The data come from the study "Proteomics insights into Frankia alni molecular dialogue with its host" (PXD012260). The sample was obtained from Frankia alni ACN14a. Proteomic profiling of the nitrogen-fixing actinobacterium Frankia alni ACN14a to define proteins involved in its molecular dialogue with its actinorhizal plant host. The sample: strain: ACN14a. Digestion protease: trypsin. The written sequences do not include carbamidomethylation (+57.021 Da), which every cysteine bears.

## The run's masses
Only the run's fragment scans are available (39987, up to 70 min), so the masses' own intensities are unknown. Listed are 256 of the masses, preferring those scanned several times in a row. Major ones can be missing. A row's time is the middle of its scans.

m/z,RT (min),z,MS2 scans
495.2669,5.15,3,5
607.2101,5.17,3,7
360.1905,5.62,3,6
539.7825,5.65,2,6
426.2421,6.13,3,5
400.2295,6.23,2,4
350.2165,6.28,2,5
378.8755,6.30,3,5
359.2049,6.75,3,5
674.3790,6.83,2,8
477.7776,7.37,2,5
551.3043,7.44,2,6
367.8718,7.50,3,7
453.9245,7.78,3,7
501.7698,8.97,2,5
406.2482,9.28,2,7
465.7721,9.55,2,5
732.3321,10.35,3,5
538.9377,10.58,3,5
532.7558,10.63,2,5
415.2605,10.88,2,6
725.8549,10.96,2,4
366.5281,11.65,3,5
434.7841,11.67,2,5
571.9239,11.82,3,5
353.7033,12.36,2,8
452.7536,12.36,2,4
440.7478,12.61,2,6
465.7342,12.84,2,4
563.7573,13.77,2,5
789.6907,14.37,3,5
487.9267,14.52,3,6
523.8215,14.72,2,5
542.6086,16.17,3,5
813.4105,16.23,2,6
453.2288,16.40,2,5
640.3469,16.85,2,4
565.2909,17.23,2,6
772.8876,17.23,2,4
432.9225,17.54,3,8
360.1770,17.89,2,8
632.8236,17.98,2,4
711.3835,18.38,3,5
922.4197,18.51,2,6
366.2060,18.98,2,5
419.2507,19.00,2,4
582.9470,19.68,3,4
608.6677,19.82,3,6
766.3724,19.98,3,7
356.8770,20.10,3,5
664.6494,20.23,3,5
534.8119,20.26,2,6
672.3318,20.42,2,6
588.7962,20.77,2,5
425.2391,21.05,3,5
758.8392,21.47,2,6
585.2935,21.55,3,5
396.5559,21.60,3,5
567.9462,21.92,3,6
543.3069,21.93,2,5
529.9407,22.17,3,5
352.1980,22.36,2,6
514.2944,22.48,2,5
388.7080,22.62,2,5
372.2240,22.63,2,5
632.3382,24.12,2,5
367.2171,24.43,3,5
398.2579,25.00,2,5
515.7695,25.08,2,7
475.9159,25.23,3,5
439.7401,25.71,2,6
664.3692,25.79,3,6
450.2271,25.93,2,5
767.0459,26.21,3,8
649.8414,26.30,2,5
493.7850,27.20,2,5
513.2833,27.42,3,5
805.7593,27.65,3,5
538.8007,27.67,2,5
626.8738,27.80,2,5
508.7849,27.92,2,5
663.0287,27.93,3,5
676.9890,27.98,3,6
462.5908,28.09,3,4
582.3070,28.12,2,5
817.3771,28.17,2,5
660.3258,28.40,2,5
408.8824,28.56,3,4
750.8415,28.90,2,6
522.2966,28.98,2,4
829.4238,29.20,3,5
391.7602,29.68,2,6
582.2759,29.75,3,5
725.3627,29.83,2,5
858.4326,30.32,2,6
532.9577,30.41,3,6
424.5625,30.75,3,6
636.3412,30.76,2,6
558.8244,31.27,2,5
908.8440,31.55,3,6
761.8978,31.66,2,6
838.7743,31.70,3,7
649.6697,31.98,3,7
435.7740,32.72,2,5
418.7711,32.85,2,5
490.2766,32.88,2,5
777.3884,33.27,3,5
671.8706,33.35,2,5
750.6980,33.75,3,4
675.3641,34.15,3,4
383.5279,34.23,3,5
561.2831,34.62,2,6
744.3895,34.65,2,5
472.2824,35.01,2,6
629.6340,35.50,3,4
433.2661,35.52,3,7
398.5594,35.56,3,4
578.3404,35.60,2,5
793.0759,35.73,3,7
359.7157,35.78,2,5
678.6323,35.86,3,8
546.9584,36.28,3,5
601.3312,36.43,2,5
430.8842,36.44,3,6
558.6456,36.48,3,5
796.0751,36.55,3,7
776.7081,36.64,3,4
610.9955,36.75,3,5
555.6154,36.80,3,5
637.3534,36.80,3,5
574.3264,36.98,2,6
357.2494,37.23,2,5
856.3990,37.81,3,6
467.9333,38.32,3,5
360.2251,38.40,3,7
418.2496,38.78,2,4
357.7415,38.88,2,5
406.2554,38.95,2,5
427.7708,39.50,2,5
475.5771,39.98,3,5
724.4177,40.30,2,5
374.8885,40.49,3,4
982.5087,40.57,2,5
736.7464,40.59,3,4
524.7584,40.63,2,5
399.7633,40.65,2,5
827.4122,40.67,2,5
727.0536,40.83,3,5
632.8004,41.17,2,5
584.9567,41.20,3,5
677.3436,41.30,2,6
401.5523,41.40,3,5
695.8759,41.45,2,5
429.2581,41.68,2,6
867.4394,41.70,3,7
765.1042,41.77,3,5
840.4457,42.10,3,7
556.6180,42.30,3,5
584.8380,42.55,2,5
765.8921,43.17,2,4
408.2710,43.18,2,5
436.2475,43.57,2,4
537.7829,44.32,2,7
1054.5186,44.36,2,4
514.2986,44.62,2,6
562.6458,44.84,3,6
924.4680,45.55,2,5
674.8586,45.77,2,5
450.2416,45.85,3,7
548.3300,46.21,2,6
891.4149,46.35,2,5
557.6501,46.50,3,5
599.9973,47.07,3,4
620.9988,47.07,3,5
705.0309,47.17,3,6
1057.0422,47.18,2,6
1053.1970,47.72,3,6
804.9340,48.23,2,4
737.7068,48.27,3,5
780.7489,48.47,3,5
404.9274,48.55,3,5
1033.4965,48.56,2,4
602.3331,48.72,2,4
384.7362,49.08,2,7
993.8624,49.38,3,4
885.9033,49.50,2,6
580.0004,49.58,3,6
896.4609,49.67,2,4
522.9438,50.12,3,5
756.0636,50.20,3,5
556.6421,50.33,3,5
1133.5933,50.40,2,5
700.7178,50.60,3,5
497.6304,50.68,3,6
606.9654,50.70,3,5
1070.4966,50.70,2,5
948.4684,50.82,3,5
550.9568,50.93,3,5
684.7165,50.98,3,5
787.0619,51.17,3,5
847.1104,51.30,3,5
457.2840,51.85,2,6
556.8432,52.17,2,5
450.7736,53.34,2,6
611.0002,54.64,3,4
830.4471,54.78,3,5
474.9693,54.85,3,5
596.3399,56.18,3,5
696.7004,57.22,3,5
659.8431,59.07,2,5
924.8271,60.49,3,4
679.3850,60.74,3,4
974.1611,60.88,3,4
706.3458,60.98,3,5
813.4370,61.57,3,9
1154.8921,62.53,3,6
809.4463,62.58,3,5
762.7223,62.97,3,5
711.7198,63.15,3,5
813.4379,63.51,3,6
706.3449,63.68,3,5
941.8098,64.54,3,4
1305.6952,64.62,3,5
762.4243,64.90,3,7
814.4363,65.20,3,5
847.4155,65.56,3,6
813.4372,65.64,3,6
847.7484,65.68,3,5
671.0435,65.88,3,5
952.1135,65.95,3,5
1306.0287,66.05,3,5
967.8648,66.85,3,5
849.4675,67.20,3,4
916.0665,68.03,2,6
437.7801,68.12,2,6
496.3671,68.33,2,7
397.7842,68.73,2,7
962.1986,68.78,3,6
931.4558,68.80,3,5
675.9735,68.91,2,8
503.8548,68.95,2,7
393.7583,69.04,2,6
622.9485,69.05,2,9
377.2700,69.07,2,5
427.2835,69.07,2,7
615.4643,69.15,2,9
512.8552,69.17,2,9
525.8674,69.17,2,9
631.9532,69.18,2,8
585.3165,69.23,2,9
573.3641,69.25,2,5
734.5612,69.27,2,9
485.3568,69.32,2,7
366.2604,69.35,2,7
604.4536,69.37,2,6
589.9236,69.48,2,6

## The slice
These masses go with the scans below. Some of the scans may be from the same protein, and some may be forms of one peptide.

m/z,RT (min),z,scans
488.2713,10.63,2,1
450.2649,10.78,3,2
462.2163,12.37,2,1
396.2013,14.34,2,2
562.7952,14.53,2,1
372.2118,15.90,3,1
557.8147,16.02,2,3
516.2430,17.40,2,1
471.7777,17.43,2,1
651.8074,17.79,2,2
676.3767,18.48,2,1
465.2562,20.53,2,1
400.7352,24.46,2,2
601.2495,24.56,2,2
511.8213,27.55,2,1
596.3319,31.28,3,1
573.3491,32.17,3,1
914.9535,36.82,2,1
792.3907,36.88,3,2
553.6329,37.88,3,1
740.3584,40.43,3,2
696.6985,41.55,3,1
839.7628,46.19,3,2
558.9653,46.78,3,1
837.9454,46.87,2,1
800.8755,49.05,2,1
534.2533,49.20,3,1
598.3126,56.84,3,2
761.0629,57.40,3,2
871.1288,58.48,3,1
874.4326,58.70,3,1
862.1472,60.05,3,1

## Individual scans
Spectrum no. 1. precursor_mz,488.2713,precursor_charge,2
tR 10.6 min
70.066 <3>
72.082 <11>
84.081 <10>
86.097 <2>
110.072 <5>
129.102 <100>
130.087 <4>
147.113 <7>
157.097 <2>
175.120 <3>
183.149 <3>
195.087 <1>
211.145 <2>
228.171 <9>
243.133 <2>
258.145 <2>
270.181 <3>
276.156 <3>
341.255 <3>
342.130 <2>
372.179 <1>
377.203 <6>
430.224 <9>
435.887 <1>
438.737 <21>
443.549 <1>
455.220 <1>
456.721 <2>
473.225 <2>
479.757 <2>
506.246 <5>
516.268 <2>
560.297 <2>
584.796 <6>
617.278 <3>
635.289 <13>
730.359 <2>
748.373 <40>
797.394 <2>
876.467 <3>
Suggested sequence: VKIEETEK
Confidence in the match: 99%
Also possible: n/a
From: DNA-directed RNA polymerase subunit beta' (rpoC, Q0RRS9)
Peak identities: imm. V (72.08); imm. K-NH3 (84.08); imm. L/I (86.10); y1-H2O (129.10); y1-NH3 (130.09); y1 (147.11); b2-NH3 (211.15); b2 (228.17); internal IE (243.13); y2-H2O (258.15); y2 (276.16); b3 (341.26); internal IEE (372.18); y3 (377.20); y7-NH3++ (430.22); y7++ (438.74); internal IEET (473.23); parent-NH3++ (479.76); y4 (506.25); y5-H2O (617.28); y5 (635.29); y6-H2O (730.36); y6 (748.37); y7 (876.47)

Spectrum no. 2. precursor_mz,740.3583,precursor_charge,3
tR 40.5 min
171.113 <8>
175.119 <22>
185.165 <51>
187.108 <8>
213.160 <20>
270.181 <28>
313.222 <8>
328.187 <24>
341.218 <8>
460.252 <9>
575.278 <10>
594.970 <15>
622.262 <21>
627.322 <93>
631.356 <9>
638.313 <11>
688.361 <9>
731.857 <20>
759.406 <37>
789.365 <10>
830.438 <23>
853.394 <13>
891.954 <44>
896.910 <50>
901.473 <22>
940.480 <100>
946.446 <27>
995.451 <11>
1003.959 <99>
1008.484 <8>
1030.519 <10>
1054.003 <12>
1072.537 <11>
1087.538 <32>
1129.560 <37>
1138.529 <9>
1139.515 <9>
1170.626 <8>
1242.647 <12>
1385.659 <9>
Suggested sequence: LVDVSQDVIVREEDCGTER
Confidence in the match: 90%
Also possible: n/a
From: DNA-directed RNA polymerase subunit beta' (rpoC, Q0RRS9)
Peak identities: y1 (175.12); a2 (185.17); b2 (213.16); b3 (328.19); y5 (622.26); y12++ (731.86); y13++ (789.37); y14++ (853.39); y15++ (896.91); y16++ (946.45); y17-NH3++ (995.45); y17++ (1003.96)
Apparently also in the isolation window: LGVAPPEADKIGPTDGATAIGGGR, 3+, precursor 740.73. Ions: b2 (171.11); b3 (270.18); b4 (341.22); y7 (631.36); y9 (759.41); y12 (1072.54); y13 (1129.56); y14 (1242.65)

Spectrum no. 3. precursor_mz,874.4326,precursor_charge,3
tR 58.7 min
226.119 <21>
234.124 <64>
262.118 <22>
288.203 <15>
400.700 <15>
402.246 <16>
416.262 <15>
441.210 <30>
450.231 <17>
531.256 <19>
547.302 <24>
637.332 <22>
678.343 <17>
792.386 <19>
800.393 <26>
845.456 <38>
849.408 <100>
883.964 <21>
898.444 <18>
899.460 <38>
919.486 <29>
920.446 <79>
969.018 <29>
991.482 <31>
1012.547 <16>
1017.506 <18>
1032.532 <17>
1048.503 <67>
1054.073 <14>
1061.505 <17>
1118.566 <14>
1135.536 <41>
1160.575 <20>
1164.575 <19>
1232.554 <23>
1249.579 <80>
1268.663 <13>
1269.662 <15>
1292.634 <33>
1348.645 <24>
Suggested sequence: NFPQTNPVYVLVNSGAAGNMMQIR
Confidence in the match: 90%
Also possible: n/a
From: DNA-directed RNA polymerase subunit beta' (rpoC, Q0RRS9)
Peak identities: internal PQ (226.12); a2 (234.12); b2 (262.12); y2 (288.20); y3 (416.26); internal PQTN (441.21); y4 (547.30); internal PQTNPV (637.33); y5 (678.34); y6 (792.39); y7 (849.41); b8 (898.44); y8 (920.45); y9 (991.48); y10 (1048.50); b9 (1061.51); y11 (1135.54); b10 (1160.58); y12-NH3 (1232.55); y12 (1249.58); y13 (1348.65)

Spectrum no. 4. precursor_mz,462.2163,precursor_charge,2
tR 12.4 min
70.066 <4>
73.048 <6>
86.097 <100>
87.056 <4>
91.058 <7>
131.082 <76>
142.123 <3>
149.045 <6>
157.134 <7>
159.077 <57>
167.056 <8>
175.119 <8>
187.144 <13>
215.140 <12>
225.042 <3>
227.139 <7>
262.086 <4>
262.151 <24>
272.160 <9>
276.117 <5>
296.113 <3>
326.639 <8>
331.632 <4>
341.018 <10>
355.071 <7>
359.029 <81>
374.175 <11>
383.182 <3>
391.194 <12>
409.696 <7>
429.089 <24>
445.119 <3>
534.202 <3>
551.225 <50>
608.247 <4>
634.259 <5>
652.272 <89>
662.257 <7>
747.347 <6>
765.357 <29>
Suggested sequence: SALTCESR
Confidence in the match: 99%
Also possible: n/a
From: DNA-directed RNA polymerase subunit beta' (rpoC, Q0RRS9)
Peak identities: imm. L/I (86.10); a2 (131.08); b2 (159.08); y1 (175.12); internal LT-CO (187.14); internal LT (215.14); internal TC (262.09); y2 (262.15); b3 (272.16); y4++ (276.12); y5++ (326.64); y6-H2O++ (374.18); y6++ (383.18); y3 (391.19); y7-H2O++ (409.70); y4-NH3 (534.20); y4 (551.23); y5-H2O (634.26); y5 (652.27); y6-H2O (747.35); y6 (765.36)

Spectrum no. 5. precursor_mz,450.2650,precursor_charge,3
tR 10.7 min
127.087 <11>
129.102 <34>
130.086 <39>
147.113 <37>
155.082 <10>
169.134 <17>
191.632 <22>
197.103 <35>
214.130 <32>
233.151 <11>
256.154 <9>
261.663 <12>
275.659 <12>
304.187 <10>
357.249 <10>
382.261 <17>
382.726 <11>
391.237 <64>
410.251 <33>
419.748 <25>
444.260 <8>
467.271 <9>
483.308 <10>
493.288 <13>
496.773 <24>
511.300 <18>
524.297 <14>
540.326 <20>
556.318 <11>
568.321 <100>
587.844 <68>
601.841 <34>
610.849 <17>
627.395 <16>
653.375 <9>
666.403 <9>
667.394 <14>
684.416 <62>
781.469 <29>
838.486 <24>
Suggested sequence: GRPVTGPGNRPLK
Confidence in the match: 99%
Also possible: n/a
From: DNA-directed RNA polymerase subunit beta' (rpoC, Q0RRS9)
Peak identities: internal GP-CO (127.09); y1-H2O (129.10); y1-NH3 (130.09); y1 (147.11); internal GP (155.08); b2-NH3 (197.10); b2 (214.13); b5++ (256.15); b6-H2O++ (275.66); y3 (357.25); y7-NH3++ (382.73); y7++ (391.24); b4 (410.25); y8++ (419.75); parent-H2O+++ (444.26); a5 (483.31); b5-H2O (493.29); b10++ (496.77); b5 (511.30); a6 (540.33); b6 (568.32); b12++ (601.84); y5 (627.40); y6-NH3 (667.39); y6 (684.42); y7 (781.47); y8 (838.49)

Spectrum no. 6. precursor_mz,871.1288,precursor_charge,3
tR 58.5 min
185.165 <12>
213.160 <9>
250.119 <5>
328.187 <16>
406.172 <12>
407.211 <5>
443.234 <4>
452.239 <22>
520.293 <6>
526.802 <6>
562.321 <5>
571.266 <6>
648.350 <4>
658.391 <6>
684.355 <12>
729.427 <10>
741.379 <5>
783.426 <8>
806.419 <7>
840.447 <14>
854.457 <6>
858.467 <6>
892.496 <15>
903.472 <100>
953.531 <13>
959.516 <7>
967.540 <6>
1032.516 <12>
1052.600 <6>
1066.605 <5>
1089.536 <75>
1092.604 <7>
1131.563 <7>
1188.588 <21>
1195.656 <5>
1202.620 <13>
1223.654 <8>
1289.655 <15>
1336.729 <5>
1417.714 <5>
Suggested sequence: LVDVGEAVGIVAAQSIGEPGTQLTMR
Confidence in the match: 99%
Also possible: n/a
From: DNA-directed RNA polymerase subunit beta' (rpoC, Q0RRS9)
Peak identities: a2 (185.17); b2 (213.16); b3 (328.19); y3 (407.21); y8-H2O++ (443.23); y8++ (452.24); y4 (520.29); y5 (648.35); b7 (684.36); b8 (783.43); y7 (806.42); b9 (840.45); y8 (903.47); b10 (953.53); y9 (1032.52); b11 (1052.60); y10 (1089.54); y11 (1202.62); y12 (1289.66); y13 (1417.71)
Apparently also in the isolation window: NYQIMSIPTMAVFVK, 2+, precursor 871.46. Ions: b3 (406.17); y8 (892.50); y11 (1223.65); y12 (1336.73)

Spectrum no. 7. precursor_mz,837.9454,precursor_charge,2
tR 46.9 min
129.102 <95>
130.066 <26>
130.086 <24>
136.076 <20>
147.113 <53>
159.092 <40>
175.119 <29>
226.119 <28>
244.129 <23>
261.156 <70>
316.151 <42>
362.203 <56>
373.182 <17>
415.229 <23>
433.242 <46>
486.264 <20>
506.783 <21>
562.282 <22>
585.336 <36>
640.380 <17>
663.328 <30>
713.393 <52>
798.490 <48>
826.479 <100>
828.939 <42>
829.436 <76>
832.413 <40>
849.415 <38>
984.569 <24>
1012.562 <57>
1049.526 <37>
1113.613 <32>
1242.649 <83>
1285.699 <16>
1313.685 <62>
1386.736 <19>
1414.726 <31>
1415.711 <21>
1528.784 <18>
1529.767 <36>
Suggested sequence: RSELVQIWTEATNK
Confidence in the match: 99%
Also possible: n/a
From: DNA-directed RNA polymerase subunit beta' (rpoC, Q0RRS9)
Peak identities: y1-H2O (129.10); y1-NH3 (130.09); y1 (147.11); imm. W (159.09); y2-NH3 (244.13); y2 (261.16); y3 (362.20); b3 (373.18); y4-H2O (415.23); y4 (433.24); b4 (486.26); b8++ (506.78); y5 (562.28); b5 (585.34); y6 (663.33); b6 (713.39); b7 (826.48); parent-H2O++ (828.94); parent-NH3++ (829.44); y7 (849.42); a8 (984.57); b8 (1012.56); b9 (1113.61); b10 (1242.65); b11 (1313.69); a12 (1386.74); b12 (1414.73); b13 (1528.78)

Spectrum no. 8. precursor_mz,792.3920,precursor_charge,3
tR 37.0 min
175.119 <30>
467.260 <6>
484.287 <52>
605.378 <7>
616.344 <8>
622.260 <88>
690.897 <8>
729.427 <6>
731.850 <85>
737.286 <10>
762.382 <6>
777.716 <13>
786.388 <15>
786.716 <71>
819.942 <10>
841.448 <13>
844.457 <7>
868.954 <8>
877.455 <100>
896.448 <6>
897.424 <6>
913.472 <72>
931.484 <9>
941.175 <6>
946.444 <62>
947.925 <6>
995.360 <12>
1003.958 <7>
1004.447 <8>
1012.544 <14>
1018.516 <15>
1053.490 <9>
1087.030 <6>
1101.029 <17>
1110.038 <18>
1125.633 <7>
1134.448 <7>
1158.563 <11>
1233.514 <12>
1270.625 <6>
Against scan 2, this peptide measures about 156.10 Da heavier. Recurring here: scan 2's y1, y5, y12++, y16++ and y17++. Moved by the same mass: that scan's b3 to 484.29 (b4 here).
Suggested sequence: RLVDVSQDVIVREEDCGTER
Confidence in the match: 99%
Also possible: n/a
From: DNA-directed RNA polymerase subunit beta' (rpoC, Q0RRS9)
Peak identities: y1 (175.12); b4-NH3 (467.26); b4 (484.29); y5 (622.26); b12++ (690.90); y12++ (731.85); y6 (737.29); parent-H2O+++ (786.39); parent-NH3+++ (786.72); b14++ (819.94); b15++ (877.46); b8-NH3 (896.45); b8 (913.47); y16++ (946.44); y17++ (1003.96); b9 (1012.54); y18++ (1053.49); b19++ (1101.03); y19++ (1110.04); b10 (1125.63); y9-NH3 (1134.45); y10-NH3 (1233.51)

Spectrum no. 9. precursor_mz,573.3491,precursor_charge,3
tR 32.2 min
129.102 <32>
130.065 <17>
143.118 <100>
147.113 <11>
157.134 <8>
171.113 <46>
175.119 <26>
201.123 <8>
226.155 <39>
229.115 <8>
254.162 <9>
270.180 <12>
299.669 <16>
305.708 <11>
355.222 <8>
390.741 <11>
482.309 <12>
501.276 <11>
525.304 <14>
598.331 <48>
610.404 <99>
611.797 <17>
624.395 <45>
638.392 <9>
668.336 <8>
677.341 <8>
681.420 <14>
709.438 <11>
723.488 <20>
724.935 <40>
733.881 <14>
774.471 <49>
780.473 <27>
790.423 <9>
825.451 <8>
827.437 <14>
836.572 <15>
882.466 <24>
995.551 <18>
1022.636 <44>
Suggested sequence: GLVSNPKGEIIPRPIK
Confidence in the match: 99%
Also possible: n/a
From: DNA-directed RNA polymerase subunit beta' (rpoC, Q0RRS9)
Peak identities: y1-H2O (129.10); a2 (143.12); y1 (147.11); b2 (171.11); internal PK (226.16); internal PR (254.16); b3 (270.18); y5++ (305.71); internal PKGEI (525.30); y5 (610.40); y11++ (624.40); internal PKGEII (638.39); y12++ (681.42); y6 (723.49); y13++ (724.94); y14++ (774.47); y7 (836.57); b9 (882.47); b10 (995.55); y9 (1022.64)

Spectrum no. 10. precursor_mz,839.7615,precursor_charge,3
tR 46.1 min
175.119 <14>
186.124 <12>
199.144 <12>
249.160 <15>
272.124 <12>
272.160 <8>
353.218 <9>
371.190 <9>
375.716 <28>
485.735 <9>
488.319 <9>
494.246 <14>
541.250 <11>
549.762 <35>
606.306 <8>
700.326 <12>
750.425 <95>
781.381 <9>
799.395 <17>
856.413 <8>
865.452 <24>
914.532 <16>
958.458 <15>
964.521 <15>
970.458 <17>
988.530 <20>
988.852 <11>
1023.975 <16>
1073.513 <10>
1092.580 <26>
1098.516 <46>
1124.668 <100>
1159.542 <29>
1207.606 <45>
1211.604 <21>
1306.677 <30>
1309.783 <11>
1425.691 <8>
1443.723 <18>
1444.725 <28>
Suggested sequence: EGDRIEVGNQIVDGAVDPHEVLR
Confidence in the match: 99%
Also possible: n/a
From: DNA-directed RNA polymerase subunit beta' (rpoC, Q0RRS9)
Peak identities: y1 (175.12); internal VDG (272.12); y6++ (375.72); b9++ (485.74); b10-NH3++ (541.25); b10++ (549.76); b11++ (606.31); b6 (700.33); y6 (750.43); b7-H2O (781.38); b7 (799.40); b8 (856.41); y7 (865.45); y8 (964.52); b9 (970.46); y10 (1092.58); b10 (1098.52); y11 (1207.61); b11 (1211.60); y12 (1306.68); b13 (1425.69)

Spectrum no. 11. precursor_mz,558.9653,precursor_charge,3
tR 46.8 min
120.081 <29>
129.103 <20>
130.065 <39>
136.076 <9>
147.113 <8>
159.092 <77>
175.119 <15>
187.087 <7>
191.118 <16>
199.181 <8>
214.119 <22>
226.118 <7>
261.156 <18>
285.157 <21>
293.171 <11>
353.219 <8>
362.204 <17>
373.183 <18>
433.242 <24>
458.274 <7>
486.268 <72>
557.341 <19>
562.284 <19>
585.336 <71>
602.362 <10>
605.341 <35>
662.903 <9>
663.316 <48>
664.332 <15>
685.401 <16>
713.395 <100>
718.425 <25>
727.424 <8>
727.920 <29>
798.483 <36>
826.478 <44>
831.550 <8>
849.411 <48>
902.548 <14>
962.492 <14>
Same neutral mass as scan 7, at another charge and at about the same time. Shared peaks include scan 7's b6, b7, y1, y2, y3, y4, y5 and y7.
Suggested sequence: RSELVQIWTEATNK
Confidence in the match: 99%
Also possible: n/a
From: DNA-directed RNA polymerase subunit beta' (rpoC, Q0RRS9)
Peak identities: y1-H2O (129.10); y1 (147.11); imm. W (159.09); y2 (261.16); b5++ (293.17); y3 (362.20); b3 (373.18); y4 (433.24); a4 (458.27); b4 (486.27); a5 (557.34); y5 (562.28); b5 (585.34); a6 (685.40); b6 (713.40); a7 (798.48); b7 (826.48); y7 (849.41); y8 (962.49)

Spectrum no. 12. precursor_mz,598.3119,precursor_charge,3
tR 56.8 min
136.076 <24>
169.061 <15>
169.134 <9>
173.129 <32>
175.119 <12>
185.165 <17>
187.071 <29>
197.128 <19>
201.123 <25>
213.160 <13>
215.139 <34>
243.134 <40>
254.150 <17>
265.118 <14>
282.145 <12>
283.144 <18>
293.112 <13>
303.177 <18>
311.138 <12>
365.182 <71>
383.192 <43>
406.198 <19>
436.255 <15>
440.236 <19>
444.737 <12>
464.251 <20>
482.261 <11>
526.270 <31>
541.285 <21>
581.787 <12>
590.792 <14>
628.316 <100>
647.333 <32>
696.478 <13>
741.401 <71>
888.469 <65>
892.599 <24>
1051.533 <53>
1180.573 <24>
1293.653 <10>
Suggested sequence: EGLTVLEYFISTHGAR
Confidence in the match: 99%
Also possible: n/a
From: DNA-directed RNA polymerase subunit beta' (rpoC, Q0RRS9)
Peak identities: imm. Y (136.08); b2-H2O (169.06); internal TV-CO (173.13); y1 (175.12); internal VL-CO (185.17); b2 (187.07); internal LT-H2O (197.13); internal TV (201.12); internal VL (213.16); internal LT (215.14); internal LE (243.13); internal EY-CO (265.12); b3-H2O (282.15); internal YF-CO (283.14); internal EY (293.11); y3 (303.18); internal YF (311.14); b4-H2O (383.19); internal LEY (406.20); y4 (440.24); y8++ (444.74); b5-H2O (482.26); y9++ (526.27); y5 (541.29); y10-H2O++ (581.79); y10++ (590.79); y6 (628.32); y11++ (647.33); y7 (741.40); y8 (888.47); y9 (1051.53); y10 (1180.57); y11 (1293.65)

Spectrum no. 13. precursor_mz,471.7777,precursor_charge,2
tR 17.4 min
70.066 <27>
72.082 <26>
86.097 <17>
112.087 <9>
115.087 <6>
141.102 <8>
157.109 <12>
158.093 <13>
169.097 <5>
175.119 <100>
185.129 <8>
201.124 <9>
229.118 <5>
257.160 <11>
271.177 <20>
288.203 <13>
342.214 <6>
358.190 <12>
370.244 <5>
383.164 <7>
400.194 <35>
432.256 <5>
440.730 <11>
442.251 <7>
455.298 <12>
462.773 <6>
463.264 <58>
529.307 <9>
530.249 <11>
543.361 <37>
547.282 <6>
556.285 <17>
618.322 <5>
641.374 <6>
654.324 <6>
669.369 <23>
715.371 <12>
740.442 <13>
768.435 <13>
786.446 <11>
Suggested sequence: RGADGVLVR
Confidence in the match: 99%
Also possible: n/a
From: DNA-directed RNA polymerase subunit beta' (rpoC, Q0RRS9)
Peak identities: imm. V (72.08); imm. L/I (86.10); imm. R-NH3 (112.09); y1-H2O (157.11); y1-NH3 (158.09); y1 (175.12); y2-NH3 (257.16); y3-NH3 (370.24); b4-NH3 (383.16); b4 (400.19); parent-H2O++ (462.77); parent-NH3++ (463.26); y5 (543.36); b6 (556.29); a7 (641.37); b7 (669.37); a8 (740.44); b8 (768.44); y8 (786.45)
Apparently also in the isolation window: VEPADVSAR, 2+, precursor 472.25. Ions: b2 (229.12); y4 (432.26); y5 (547.28); y6 (618.32); y7 (715.37)

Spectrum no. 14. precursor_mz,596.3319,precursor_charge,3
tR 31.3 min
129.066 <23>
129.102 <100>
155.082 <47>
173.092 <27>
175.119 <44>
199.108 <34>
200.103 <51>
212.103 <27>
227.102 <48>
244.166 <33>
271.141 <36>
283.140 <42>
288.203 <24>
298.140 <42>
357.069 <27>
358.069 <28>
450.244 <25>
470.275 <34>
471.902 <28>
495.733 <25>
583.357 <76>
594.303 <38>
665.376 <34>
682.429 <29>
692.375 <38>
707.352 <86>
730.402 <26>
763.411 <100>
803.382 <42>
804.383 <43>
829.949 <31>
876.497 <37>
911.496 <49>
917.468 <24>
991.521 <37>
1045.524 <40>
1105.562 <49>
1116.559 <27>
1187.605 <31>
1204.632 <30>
Suggested sequence: KAQAAIVNDLAERYPK
Confidence in the match: 99%
Also possible: n/a
From: DNA-directed RNA polymerase subunit beta' (rpoC, Q0RRS9)
Peak identities: y1-H2O (129.10); y2 (244.17); internal AQA (271.14); b5 (470.28); b6 (583.36); y10-NH3++ (594.30); b7 (682.43); y5 (692.38); y13++ (730.40); y6 (763.41); y15++ (829.95); y7 (876.50); b9 (911.50); y8 (991.52); y9 (1105.56); y10-NH3 (1187.61); y10 (1204.63)

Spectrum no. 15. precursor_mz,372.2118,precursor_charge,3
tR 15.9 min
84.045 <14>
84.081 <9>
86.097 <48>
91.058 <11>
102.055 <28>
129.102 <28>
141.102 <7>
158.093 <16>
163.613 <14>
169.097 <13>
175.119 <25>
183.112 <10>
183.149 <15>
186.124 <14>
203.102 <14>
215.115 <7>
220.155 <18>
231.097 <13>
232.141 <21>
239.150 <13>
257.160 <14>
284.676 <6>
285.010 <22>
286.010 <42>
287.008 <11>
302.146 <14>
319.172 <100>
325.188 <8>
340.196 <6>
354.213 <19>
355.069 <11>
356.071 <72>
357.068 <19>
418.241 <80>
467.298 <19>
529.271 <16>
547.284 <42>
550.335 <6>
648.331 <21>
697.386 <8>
Suggested sequence: GKAPITEVSGR
Confidence in the match: 99%
Also possible: n/a
From: DNA-directed RNA polymerase subunit beta' (rpoC, Q0RRS9)
Peak identities: imm. E-H2O (84.05); imm. K-NH3 (84.08); imm. L/I (86.10); imm. E (102.06); y1-NH3 (158.09); b2-NH3 (169.10); y1 (175.12); b2 (186.12); internal TE-CO (203.10); y2-NH3 (215.12); internal TE (231.10); y2 (232.14); b3-H2O (239.15); b3 (257.16); b6++ (284.68); y3-NH3 (302.15); y3 (319.17); b7-H2O++ (340.20); b4 (354.21); y4 (418.24); b5 (467.30); y5-H2O (529.27); y5 (547.28); b6-H2O (550.34); y6 (648.33); b7 (697.39)

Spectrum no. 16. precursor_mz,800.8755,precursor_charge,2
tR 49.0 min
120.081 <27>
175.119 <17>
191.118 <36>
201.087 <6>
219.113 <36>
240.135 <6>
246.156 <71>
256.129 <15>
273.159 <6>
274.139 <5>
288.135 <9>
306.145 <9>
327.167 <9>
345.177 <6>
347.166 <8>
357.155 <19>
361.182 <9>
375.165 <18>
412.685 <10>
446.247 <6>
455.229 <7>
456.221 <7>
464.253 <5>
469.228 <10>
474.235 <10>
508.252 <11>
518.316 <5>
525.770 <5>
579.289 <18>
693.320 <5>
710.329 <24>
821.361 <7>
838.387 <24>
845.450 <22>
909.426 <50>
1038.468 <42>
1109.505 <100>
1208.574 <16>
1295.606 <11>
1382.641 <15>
Suggested sequence: AFSSVAEAQMAFDAR
Confidence in the match: 99%
Also possible: n/a
From: DNA-directed RNA polymerase subunit beta' (rpoC, Q0RRS9)
Peak identities: imm. F (120.08); y1 (175.12); a2 (191.12); internal AE (201.09); b2 (219.11); y2 (246.16); internal SSV-H2O (256.13); internal SSV (274.14); b3-H2O (288.14); b3 (306.15); internal SSVA (345.18); y3 (361.18); b4-H2O (375.17); b5-H2O (474.24); y4 (508.25); y5 (579.29); y6 (710.33); y7-NH3 (821.36); y7 (838.39); y8 (909.43); y9 (1038.47); y10 (1109.51); y11 (1208.57); y12 (1295.61); y13 (1382.64)

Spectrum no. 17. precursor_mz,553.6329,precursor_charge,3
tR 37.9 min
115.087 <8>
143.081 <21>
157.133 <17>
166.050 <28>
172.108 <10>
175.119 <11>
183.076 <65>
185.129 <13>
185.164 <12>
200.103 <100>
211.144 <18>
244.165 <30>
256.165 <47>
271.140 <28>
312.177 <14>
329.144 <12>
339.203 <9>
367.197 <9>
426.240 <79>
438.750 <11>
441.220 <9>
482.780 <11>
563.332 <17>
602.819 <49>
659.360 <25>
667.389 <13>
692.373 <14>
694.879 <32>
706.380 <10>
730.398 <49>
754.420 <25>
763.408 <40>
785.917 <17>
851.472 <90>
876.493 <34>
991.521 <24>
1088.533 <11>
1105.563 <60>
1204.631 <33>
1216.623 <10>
Against scan 14, this peptide measures about 128.10 Da lighter. The peaks in common include that scan's y2, y5, y6, y7, y8, y9, y10 and y13++.
Suggested sequence: AQAAIVNDLAERYPK
Confidence in the match: 99%
Also possible: n/a
From: DNA-directed RNA polymerase subunit beta' (rpoC, Q0RRS9)
Peak identities: internal AA-CO (115.09); internal AA (143.08); internal AI-CO (157.13); a2 (172.11); b2-NH3 (183.08); internal AI (185.13); b2 (200.10); y2 (244.17); internal AAI (256.17); b3 (271.14); internal VND (329.14); y7++ (438.75); y4 (563.33); y10++ (602.82); y11++ (659.36); y5 (692.37); y12++ (694.88); y13++ (730.40); y6 (763.41); y14-NH3++ (785.92); y7 (876.49); y8 (991.52); y9-NH3 (1088.53); y9 (1105.56); y10 (1204.63)

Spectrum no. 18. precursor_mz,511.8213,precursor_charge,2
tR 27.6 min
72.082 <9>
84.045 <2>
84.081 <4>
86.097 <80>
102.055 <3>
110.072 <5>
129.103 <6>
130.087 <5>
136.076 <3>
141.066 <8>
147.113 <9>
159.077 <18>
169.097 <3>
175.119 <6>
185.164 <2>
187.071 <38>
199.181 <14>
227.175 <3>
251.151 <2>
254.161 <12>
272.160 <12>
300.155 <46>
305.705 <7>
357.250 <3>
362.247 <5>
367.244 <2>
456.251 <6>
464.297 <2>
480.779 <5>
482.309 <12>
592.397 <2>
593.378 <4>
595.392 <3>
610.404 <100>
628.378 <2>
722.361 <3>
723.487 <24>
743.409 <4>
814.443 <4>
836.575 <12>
Against scan 9, this peptide measures about 695.40 Da lighter. Shared peaks include scan 9's y1, y5, y5++, y6 and y7. Moved by the same mass: scan 9's b9 to 187.07 (b2 here), b10 to 300.16 (b3 here).
Suggested sequence: GEIIPRPIK
Confidence in the match: 99%
Also possible: n/a
From: DNA-directed RNA polymerase subunit beta' (rpoC, Q0RRS9)
Peak identities: imm. E-H2O (84.05); imm. K-NH3 (84.08); imm. L/I (86.10); imm. E (102.06); y1-H2O (129.10); y1-NH3 (130.09); y1 (147.11); a2 (159.08); b2 (187.07); internal II-CO (199.18); internal II (227.18); internal PR (254.16); a3 (272.16); b3 (300.16); y5++ (305.71); y3 (357.25); y6++ (362.25); internal IPR (367.24); internal IPRP (464.30); y5-NH3 (593.38); y5 (610.40); y6 (723.49); y7 (836.58)

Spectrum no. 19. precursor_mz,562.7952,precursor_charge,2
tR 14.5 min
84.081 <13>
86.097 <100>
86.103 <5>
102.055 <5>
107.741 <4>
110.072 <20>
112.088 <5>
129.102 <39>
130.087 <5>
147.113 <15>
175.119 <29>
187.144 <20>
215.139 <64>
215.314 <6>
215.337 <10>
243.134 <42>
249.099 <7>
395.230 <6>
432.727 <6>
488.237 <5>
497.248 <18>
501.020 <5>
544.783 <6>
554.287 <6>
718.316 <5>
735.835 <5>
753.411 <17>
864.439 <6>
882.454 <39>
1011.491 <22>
Suggested sequence: IEETEKTFK
Confidence in the match: 99%
Also possible: n/a
From: DNA-directed RNA polymerase subunit beta' (rpoC, Q0RRS9)
Peak identities: imm. K-NH3 (84.08); imm. L/I (86.10); imm. E (102.06); y1-H2O (129.10); y1-NH3 (130.09); y1 (147.11); a2 (215.14); b2 (243.13); y3 (395.23); y7-H2O++ (432.73); internal ETEK (488.24); y8-H2O++ (497.25); parent-NH3++ (554.29); y6 (753.41); y7-H2O (864.44); y7 (882.45); y8 (1011.49)

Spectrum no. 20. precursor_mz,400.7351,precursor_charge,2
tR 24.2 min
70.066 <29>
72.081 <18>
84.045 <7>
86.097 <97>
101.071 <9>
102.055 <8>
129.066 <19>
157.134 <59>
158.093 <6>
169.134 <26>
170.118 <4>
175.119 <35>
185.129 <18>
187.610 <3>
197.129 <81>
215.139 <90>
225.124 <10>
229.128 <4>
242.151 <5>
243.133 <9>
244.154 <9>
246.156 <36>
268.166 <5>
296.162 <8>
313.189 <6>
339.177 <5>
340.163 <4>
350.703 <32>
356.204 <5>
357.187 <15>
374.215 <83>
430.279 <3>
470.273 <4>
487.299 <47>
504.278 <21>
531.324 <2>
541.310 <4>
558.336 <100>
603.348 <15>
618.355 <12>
Suggested sequence: EIALQAR
Confidence in the match: 99%
Also possible: n/a
From: DNA-directed RNA polymerase subunit beta' (rpoC, Q0RRS9)
Peak identities: imm. E-H2O (84.05); imm. L/I (86.10); imm. Q (101.07); a1 (102.06); internal IA-CO (157.13); y1-NH3 (158.09); y1 (175.12); internal IA (185.13); a2 (215.14); b2-H2O (225.12); y2-NH3 (229.13); internal LQ (242.15); b2 (243.13); y4++ (244.15); y2 (246.16); b3-H2O (296.16); internal ALQ (313.19); y3-H2O (356.20); y3-NH3 (357.19); y3 (374.22); y4-NH3 (470.27); y4 (487.30); y5-NH3 (541.31); y5 (558.34)

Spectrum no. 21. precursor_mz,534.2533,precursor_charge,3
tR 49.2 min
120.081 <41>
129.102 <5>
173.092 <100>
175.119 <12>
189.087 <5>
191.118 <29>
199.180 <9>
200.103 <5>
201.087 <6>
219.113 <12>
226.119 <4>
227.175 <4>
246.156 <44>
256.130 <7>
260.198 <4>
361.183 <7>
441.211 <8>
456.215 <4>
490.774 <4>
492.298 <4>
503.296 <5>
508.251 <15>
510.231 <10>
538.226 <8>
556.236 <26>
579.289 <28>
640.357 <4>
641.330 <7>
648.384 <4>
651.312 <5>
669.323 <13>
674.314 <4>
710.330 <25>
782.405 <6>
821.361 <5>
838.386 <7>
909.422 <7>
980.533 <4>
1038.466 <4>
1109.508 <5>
The same neutral mass as scan 16, in a different charge state and at about the same time. Shared peaks include that scan's y3, y4, y5, y6, y7, y8, y9 and y10.
Suggested sequence: AFSSVAEAQMAFDAR
Confidence in the match: 99%
Also possible: n/a
From: DNA-directed RNA polymerase subunit beta' (rpoC, Q0RRS9)
Peak identities: imm. F (120.08); internal AE-CO (173.09); y1 (175.12); a2 (191.12); internal AQ (200.10); internal AE (201.09); b2 (219.11); y2 (246.16); y3 (361.18); y4 (508.25); y5 (579.29); b7-H2O (674.31); y6 (710.33); y7-NH3 (821.36); y7 (838.39); y8 (909.42); y9 (1038.47); y10 (1109.51)

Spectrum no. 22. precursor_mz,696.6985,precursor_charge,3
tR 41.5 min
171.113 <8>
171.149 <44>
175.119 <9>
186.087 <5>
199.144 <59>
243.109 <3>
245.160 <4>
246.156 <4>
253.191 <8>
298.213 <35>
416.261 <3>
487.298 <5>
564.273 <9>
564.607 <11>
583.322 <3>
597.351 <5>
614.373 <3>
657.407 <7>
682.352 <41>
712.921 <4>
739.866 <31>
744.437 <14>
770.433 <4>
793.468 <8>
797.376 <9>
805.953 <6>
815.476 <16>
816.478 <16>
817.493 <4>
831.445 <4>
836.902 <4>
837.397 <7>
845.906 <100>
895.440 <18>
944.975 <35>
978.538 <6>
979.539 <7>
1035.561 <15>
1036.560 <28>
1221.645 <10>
Suggested sequence: VVVVPDDGSEEIAYPVSRR via the M+1 peak
Confidence in the match: 90%
Also possible: n/a
From: DNA-directed RNA polymerase subunit beta' (rpoC, Q0RRS9)
Peak identities: a2 (171.15); y1 (175.12); b2 (199.14); b3 (298.21); y5-NH3 (597.35); y5 (614.37); y12++ (682.35); y13++ (739.87); y14++ (797.38); y7-NH3 (831.45); y15-H2O++ (836.90); y15-NH3++ (837.40); y15++ (845.91); y16++ (895.44); y17++ (944.98)

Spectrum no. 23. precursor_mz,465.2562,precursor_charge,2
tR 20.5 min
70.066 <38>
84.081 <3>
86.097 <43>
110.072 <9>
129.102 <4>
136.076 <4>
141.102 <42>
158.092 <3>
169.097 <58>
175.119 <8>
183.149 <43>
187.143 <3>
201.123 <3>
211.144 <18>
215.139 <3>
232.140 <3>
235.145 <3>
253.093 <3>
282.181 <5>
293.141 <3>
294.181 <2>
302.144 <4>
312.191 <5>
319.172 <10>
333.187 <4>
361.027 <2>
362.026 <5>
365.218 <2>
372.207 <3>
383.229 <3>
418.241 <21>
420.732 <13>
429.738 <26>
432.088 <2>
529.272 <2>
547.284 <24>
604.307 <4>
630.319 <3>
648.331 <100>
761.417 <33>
Relative to scan 15, the neutral mass is about 185.12 Da lighter. Recurring here: that scan's y1, y2, y3, y4, y5 and y6. Moved by the same mass: scan 15's b4 to 169.10 (b2 here), b5 to 282.18 (b3 here).
Suggested sequence: APITEVSGR
Confidence in the match: 99%
Also possible: n/a
From: DNA-directed RNA polymerase subunit beta' (rpoC, Q0RRS9)
Peak identities: imm. P (70.07); imm. L/I (86.10); a2 (141.10); y1-NH3 (158.09); b2 (169.10); y1 (175.12); internal PI-CO (183.15); internal IT-CO (187.14); internal PI (211.14); internal IT (215.14); y2 (232.14); b3 (282.18); internal PIT-H2O (294.18); y3-NH3 (302.14); internal PIT (312.19); y3 (319.17); b4-H2O (365.22); y7-H2O++ (372.21); b4 (383.23); y4 (418.24); y8-H2O++ (420.73); y8++ (429.74); y5-H2O (529.27); y5 (547.28); y6-H2O (630.32); y6 (648.33); y7 (761.42)

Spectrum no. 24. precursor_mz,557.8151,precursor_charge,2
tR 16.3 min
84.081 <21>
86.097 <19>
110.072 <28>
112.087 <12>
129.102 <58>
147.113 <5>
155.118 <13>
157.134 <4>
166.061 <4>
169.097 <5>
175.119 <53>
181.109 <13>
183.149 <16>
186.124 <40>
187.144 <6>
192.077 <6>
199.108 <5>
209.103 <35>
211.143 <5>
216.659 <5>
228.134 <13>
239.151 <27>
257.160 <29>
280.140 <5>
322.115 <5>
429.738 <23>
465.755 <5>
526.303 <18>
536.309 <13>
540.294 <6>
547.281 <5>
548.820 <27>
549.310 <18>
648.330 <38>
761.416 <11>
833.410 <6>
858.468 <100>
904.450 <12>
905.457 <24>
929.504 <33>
Same neutral mass as scan 15, at another charge and at about the same time. The peaks in common include that scan's b2, b3, y1, y5 and y6.
Suggested sequence: GKAPITEVSGR
Confidence in the match: 99%
Also possible: n/a
From: DNA-directed RNA polymerase subunit beta' (rpoC, Q0RRS9)
Peak identities: imm. K-NH3 (84.08); imm. L/I (86.10); imm. R-NH3 (112.09); b2-NH3 (169.10); y1 (175.12); internal PI-CO (183.15); b2 (186.12); internal PI (211.14); b3-H2O (239.15); b3 (257.16); y8++ (429.74); y5 (547.28); y6 (648.33); y7 (761.42); y8 (858.47); y9 (929.50)

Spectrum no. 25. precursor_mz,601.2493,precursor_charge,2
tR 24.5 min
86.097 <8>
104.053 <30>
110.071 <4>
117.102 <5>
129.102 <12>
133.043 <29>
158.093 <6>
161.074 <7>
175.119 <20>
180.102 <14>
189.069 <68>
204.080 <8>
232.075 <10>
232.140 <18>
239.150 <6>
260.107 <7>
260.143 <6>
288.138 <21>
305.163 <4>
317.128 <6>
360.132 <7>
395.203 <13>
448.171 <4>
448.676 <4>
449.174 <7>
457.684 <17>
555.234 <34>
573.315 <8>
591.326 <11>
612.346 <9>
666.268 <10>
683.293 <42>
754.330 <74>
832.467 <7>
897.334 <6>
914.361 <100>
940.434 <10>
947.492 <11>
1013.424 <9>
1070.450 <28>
Suggested sequence: MGVCAQCYGR
Confidence in the match: 99%
Also possible: n/a
From: DNA-directed RNA polymerase subunit beta' (rpoC, Q0RRS9)
Peak identities: imm. M (104.05); imm. C(cam) (133.04); y1-NH3 (158.09); a2 (161.07); y1 (175.12); b2 (189.07); internal CA-CO (204.08); internal CA (232.08); y2 (232.14); internal VC (260.11); a3 (260.14); b3 (288.14); internal GVC (317.13); internal CAQ (360.13); y3 (395.20); b4 (448.17); y7-NH3++ (449.17); y7++ (457.68); y4 (555.23); y5-NH3 (666.27); y5 (683.29); y6 (754.33); y7-NH3 (897.33); y7 (914.36); y8 (1013.42); y9 (1070.45)
Apparently also in the isolation window: VRDLQPYVGR, 2+, precursor 601.84. Ions: y5 (591.33); b5 (612.35); y7 (832.47); y8 (947.49)

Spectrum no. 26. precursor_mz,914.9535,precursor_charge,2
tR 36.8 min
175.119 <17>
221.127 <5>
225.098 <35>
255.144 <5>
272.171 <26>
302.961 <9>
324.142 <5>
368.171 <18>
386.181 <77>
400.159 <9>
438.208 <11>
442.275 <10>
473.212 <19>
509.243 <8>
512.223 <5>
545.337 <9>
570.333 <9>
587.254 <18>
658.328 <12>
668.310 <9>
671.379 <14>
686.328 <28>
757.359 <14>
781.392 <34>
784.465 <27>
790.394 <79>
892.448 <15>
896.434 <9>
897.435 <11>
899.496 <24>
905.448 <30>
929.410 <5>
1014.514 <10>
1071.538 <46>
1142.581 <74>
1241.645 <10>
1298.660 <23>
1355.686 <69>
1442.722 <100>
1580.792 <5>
Suggested sequence: TFHSGGVAGDDITQGLPR via the M+1 peak
Confidence in the match: 99%
Also possible: n/a
From: DNA-directed RNA polymerase subunit beta' (rpoC, Q0RRS9)
Peak identities: y1 (175.12); a2 (221.13); internal HS (225.10); y2-NH3 (255.14); y2 (272.17); b3-H2O (368.17); b3 (386.18); y4 (442.28); b4 (473.21); b5-H2O (512.22); y5 (570.33); b6 (587.25); a7 (658.33); b7-H2O (668.31); y6 (671.38); b7 (686.33); b8 (757.36); y16-H2O++ (781.39); y7 (784.47); y16++ (790.39); y8 (899.50); parent-H2O++ (905.45); b10 (929.41); y9 (1014.51); y10 (1071.54); y11 (1142.58); y12 (1241.65); y13 (1298.66); y14 (1355.69); y15 (1442.72)

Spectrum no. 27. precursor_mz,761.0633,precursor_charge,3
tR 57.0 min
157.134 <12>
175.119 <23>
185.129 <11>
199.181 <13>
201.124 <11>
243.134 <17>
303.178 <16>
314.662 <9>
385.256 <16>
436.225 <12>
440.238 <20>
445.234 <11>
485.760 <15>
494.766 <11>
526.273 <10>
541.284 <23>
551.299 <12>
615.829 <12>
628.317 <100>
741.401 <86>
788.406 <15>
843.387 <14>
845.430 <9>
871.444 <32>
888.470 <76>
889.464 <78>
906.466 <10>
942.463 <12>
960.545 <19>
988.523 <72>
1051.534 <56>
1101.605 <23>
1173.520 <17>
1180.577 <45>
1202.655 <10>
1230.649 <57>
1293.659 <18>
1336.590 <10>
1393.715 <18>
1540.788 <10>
Relative to scan 12, this peptide measures about 488.25 Da heavier. Shared peaks include that scan's y5, y6, y7, y8, y9, y9++, y10 and y11.
Suggested sequence: ANFREGLTVLEYFISTHGAR
Confidence in the match: 99%
Also possible: n/a
From: DNA-directed RNA polymerase subunit beta' (rpoC, Q0RRS9)
Peak identities: y1 (175.12); internal TV (201.12); internal LE (243.13); y3 (303.18); y6++ (314.66); b8-H2O++ (436.23); y4 (440.24); b8++ (445.23); b9-H2O++ (485.76); b9++ (494.77); y9++ (526.27); y5 (541.28); b11++ (615.83); y6 (628.32); y7 (741.40); b7 (788.41); b8-H2O (871.44); y8 (888.47); b9 (988.52); y9 (1051.53); b10 (1101.61); y10 (1180.58); a11 (1202.66); b11 (1230.65); y11 (1293.66); b12 (1393.72); b13 (1540.79)

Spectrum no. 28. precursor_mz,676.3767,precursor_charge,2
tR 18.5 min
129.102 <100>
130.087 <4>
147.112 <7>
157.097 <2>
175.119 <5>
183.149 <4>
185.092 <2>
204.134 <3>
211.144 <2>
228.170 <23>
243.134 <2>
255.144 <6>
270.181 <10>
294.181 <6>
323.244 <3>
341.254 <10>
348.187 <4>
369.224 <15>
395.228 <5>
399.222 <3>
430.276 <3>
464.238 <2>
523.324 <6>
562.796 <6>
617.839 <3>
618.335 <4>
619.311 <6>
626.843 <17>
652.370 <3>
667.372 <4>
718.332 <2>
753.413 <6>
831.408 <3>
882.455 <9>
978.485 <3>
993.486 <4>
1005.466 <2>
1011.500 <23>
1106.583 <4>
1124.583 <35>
Against scan 19, this peptide measures about 227.16 Da heavier. The peaks in common include scan 19's y1, y3, y6, y7 and y8.
Suggested sequence: VKIEETEKTFK
Confidence in the match: 99%
Also possible: n/a
From: DNA-directed RNA polymerase subunit beta' (rpoC, Q0RRS9)
Peak identities: y1-H2O (129.10); y1-NH3 (130.09); y1 (147.11); b2-NH3 (211.14); b2 (228.17); internal IE (243.13); y2 (294.18); b3-H2O (323.24); b3 (341.25); y3 (395.23); y4 (523.32); y9++ (562.80); y10-H2O++ (617.84); y10-NH3++ (618.34); y10++ (626.84); y5 (652.37); parent-H2O++ (667.37); y6 (753.41); y7 (882.46); y8-H2O (993.49); y8 (1011.50); y9 (1124.58)

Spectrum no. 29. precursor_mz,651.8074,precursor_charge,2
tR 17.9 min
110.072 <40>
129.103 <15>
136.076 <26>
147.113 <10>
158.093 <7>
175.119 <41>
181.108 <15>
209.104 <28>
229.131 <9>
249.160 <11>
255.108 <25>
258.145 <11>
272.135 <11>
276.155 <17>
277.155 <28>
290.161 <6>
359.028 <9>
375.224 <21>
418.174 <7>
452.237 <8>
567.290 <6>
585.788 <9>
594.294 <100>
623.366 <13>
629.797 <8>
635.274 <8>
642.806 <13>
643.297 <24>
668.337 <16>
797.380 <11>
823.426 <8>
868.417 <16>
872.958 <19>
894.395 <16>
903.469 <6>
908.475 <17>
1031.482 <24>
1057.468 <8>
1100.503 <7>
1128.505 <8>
Suggested sequence: DRYAETSAYAR
Confidence in the match: 99%
Also possible: n/a
From: DNA-directed RNA polymerase subunit beta' (rpoC, Q0RRS9)
Peak identities: imm. Y (136.08); y1-NH3 (158.09); y1 (175.12); y2-NH3 (229.13); b2-NH3 (255.11); b2 (272.14); b3-NH3 (418.17); y5 (567.29); y10-NH3++ (585.79); y10++ (594.29); b5 (635.27); parent-H2O++ (642.81); parent-NH3++ (643.30); y6 (668.34); y7 (797.38); y8 (868.42); b8 (894.40); y9 (1031.48); b9 (1057.47); a10 (1100.50); b10 (1128.51)

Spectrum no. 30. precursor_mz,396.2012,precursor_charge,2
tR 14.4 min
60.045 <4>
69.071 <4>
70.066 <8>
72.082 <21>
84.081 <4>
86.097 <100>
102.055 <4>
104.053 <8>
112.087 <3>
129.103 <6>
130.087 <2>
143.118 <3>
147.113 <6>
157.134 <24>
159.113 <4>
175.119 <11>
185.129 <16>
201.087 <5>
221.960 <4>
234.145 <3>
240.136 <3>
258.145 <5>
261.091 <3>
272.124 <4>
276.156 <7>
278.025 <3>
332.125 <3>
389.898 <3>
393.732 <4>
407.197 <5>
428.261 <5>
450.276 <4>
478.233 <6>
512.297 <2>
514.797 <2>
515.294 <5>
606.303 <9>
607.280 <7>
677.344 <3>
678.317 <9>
Suggested sequence: IAEAMEK
Confidence in the match: 99%
Also possible: n/a
From: DNA-directed RNA polymerase subunit beta' (rpoC, Q0RRS9)
Peak identities: imm. K-NH3 (84.08); imm. L/I (86.10); imm. E (102.06); imm. M (104.05); y1-H2O (129.10); y1-NH3 (130.09); y1 (147.11); a2 (157.13); b2 (185.13); internal AE (201.09); y2-H2O (258.15); internal ME (261.09); internal AEA (272.12); y2 (276.16); internal EAM (332.13); y3 (407.20); y4 (478.23); y5 (607.28); y6 (678.32)

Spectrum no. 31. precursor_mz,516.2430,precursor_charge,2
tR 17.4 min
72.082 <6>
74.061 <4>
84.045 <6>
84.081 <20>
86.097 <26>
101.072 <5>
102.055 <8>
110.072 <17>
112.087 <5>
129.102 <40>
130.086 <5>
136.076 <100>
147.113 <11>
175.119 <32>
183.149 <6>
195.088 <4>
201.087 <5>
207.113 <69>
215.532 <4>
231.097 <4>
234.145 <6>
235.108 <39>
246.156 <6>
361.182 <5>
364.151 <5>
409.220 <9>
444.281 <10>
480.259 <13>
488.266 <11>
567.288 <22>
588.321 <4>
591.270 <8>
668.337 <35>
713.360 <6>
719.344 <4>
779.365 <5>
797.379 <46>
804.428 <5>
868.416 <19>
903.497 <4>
Against scan 29, the neutral mass is about 271.13 Da lighter. Shared peaks include scan 29's y1, y5, y6, y7 and y8. Moved by the same mass: that scan's b5 to 364.15 (b3 here).
Suggested sequence: YAETSAYAR
Confidence in the match: 99%
Also possible: n/a
From: DNA-directed RNA polymerase subunit beta' (rpoC, Q0RRS9)
Peak identities: imm. T (74.06); imm. E-H2O (84.05); imm. E (102.06); imm. R-NH3 (112.09); imm. Y (136.08); y1 (175.12); internal AE (201.09); a2 (207.11); internal ET (231.10); b2 (235.11); y2 (246.16); b3 (364.15); y3 (409.22); y4 (480.26); y5 (567.29); y6 (668.34); y7-H2O (779.37); y7 (797.38); y8 (868.42)

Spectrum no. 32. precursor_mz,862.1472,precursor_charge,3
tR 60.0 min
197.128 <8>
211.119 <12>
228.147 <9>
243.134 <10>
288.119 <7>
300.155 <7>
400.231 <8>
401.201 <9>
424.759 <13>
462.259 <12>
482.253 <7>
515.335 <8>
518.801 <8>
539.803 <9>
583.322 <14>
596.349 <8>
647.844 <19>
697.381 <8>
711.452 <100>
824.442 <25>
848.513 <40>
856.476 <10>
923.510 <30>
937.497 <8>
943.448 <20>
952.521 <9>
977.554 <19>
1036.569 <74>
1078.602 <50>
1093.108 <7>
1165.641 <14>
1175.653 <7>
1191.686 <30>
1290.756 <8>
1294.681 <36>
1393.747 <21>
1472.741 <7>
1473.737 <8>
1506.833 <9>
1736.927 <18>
Suggested sequence: ARPVVWDVLEEVITEHPVLLNR
Confidence in the match: 99%
Also possible: n/a
From: DNA-directed RNA polymerase subunit beta' (rpoC, Q0RRS9)
Peak identities: internal PV (197.13); b2-NH3 (211.12); b2 (228.15); internal LE (243.13); y7++ (424.76); b8++ (462.26); y4 (515.34); b9++ (518.80); y9++ (539.80); b10++ (583.32); y10++ (596.35); b11++ (647.84); b12++ (697.38); y6 (711.45); b7 (824.44); y7 (848.51); parent-NH3+++ (856.48); b8 (923.51); b16++ (937.50); y8 (977.55); y9 (1078.60); b10 (1165.64); y10 (1191.69); y11 (1290.76); b11 (1294.68); b12 (1393.75); b13 (1506.83); b15 (1736.93)

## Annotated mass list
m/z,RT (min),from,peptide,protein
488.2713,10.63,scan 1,VKIEETEK,rpoC
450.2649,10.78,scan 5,GRPVTGPGNRPLK,rpoC
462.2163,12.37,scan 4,SALTCESR,rpoC
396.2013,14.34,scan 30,IAEAMEK,rpoC
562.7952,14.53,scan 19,IEETEKTFK,rpoC
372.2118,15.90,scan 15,GKAPITEVSGR,rpoC
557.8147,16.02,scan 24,GKAPITEVSGR,rpoC
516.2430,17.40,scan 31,YAETSAYAR,rpoC
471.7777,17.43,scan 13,RGADGVLVR,rpoC
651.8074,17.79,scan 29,DRYAETSAYAR,rpoC
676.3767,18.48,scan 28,VKIEETEKTFK,rpoC
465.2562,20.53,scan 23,APITEVSGR,rpoC
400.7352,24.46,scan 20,EIALQAR,rpoC
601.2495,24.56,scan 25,MGVCAQCYGR,rpoC
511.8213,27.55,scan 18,GEIIPRPIK,rpoC
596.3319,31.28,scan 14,KAQAAIVNDLAERYPK,rpoC
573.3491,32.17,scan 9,GLVSNPKGEIIPRPIK,rpoC
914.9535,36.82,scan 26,TFHSGGVAGDDITQGLPR via the M+1 peak,rpoC
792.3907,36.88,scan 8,RLVDVSQDVIVREEDCGTER,rpoC
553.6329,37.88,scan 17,AQAAIVNDLAERYPK,rpoC
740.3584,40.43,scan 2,LVDVSQDVIVREEDCGTER,rpoC
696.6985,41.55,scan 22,VVVVPDDGSEEIAYPVSRR via the M+1 peak,rpoC
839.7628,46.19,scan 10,EGDRIEVGNQIVDGAVDPHEVLR,rpoC
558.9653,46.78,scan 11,RSELVQIWTEATNK,rpoC
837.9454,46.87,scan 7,RSELVQIWTEATNK,rpoC
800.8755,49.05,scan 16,AFSSVAEAQMAFDAR,rpoC
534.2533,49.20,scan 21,AFSSVAEAQMAFDAR,rpoC
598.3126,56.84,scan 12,EGLTVLEYFISTHGAR,rpoC
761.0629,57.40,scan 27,ANFREGLTVLEYFISTHGAR,rpoC
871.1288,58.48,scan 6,LVDVGEAVGIVAAQSIGEPGTQLTMR,rpoC
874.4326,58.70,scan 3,NFPQTNPVYVLVNSGAAGNMMQIR,rpoC
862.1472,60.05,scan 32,ARPVVWDVLEEVITEHPVLLNR,rpoC

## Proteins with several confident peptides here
- Scans 1, 2, 3, 4, 5, 6, 7, 8, 9, 10, 11, 12, 13, 14, 15, 16, 17, 18, 19, 20, 21, 22, 23, 24, 25, 26, 27, 28, 29, 30, 31 and 32: 29 peptides of DNA-directed RNA polymerase subunit beta' (rpoC, Q0RRS9). These scans cover residues 388-400, 479-500, 601-622, 677-692, 757-801, 808-843, 862-881, 890-909, 950-967, 974-1017, 1029-1069 and 1076-1098 of its 1296 residues.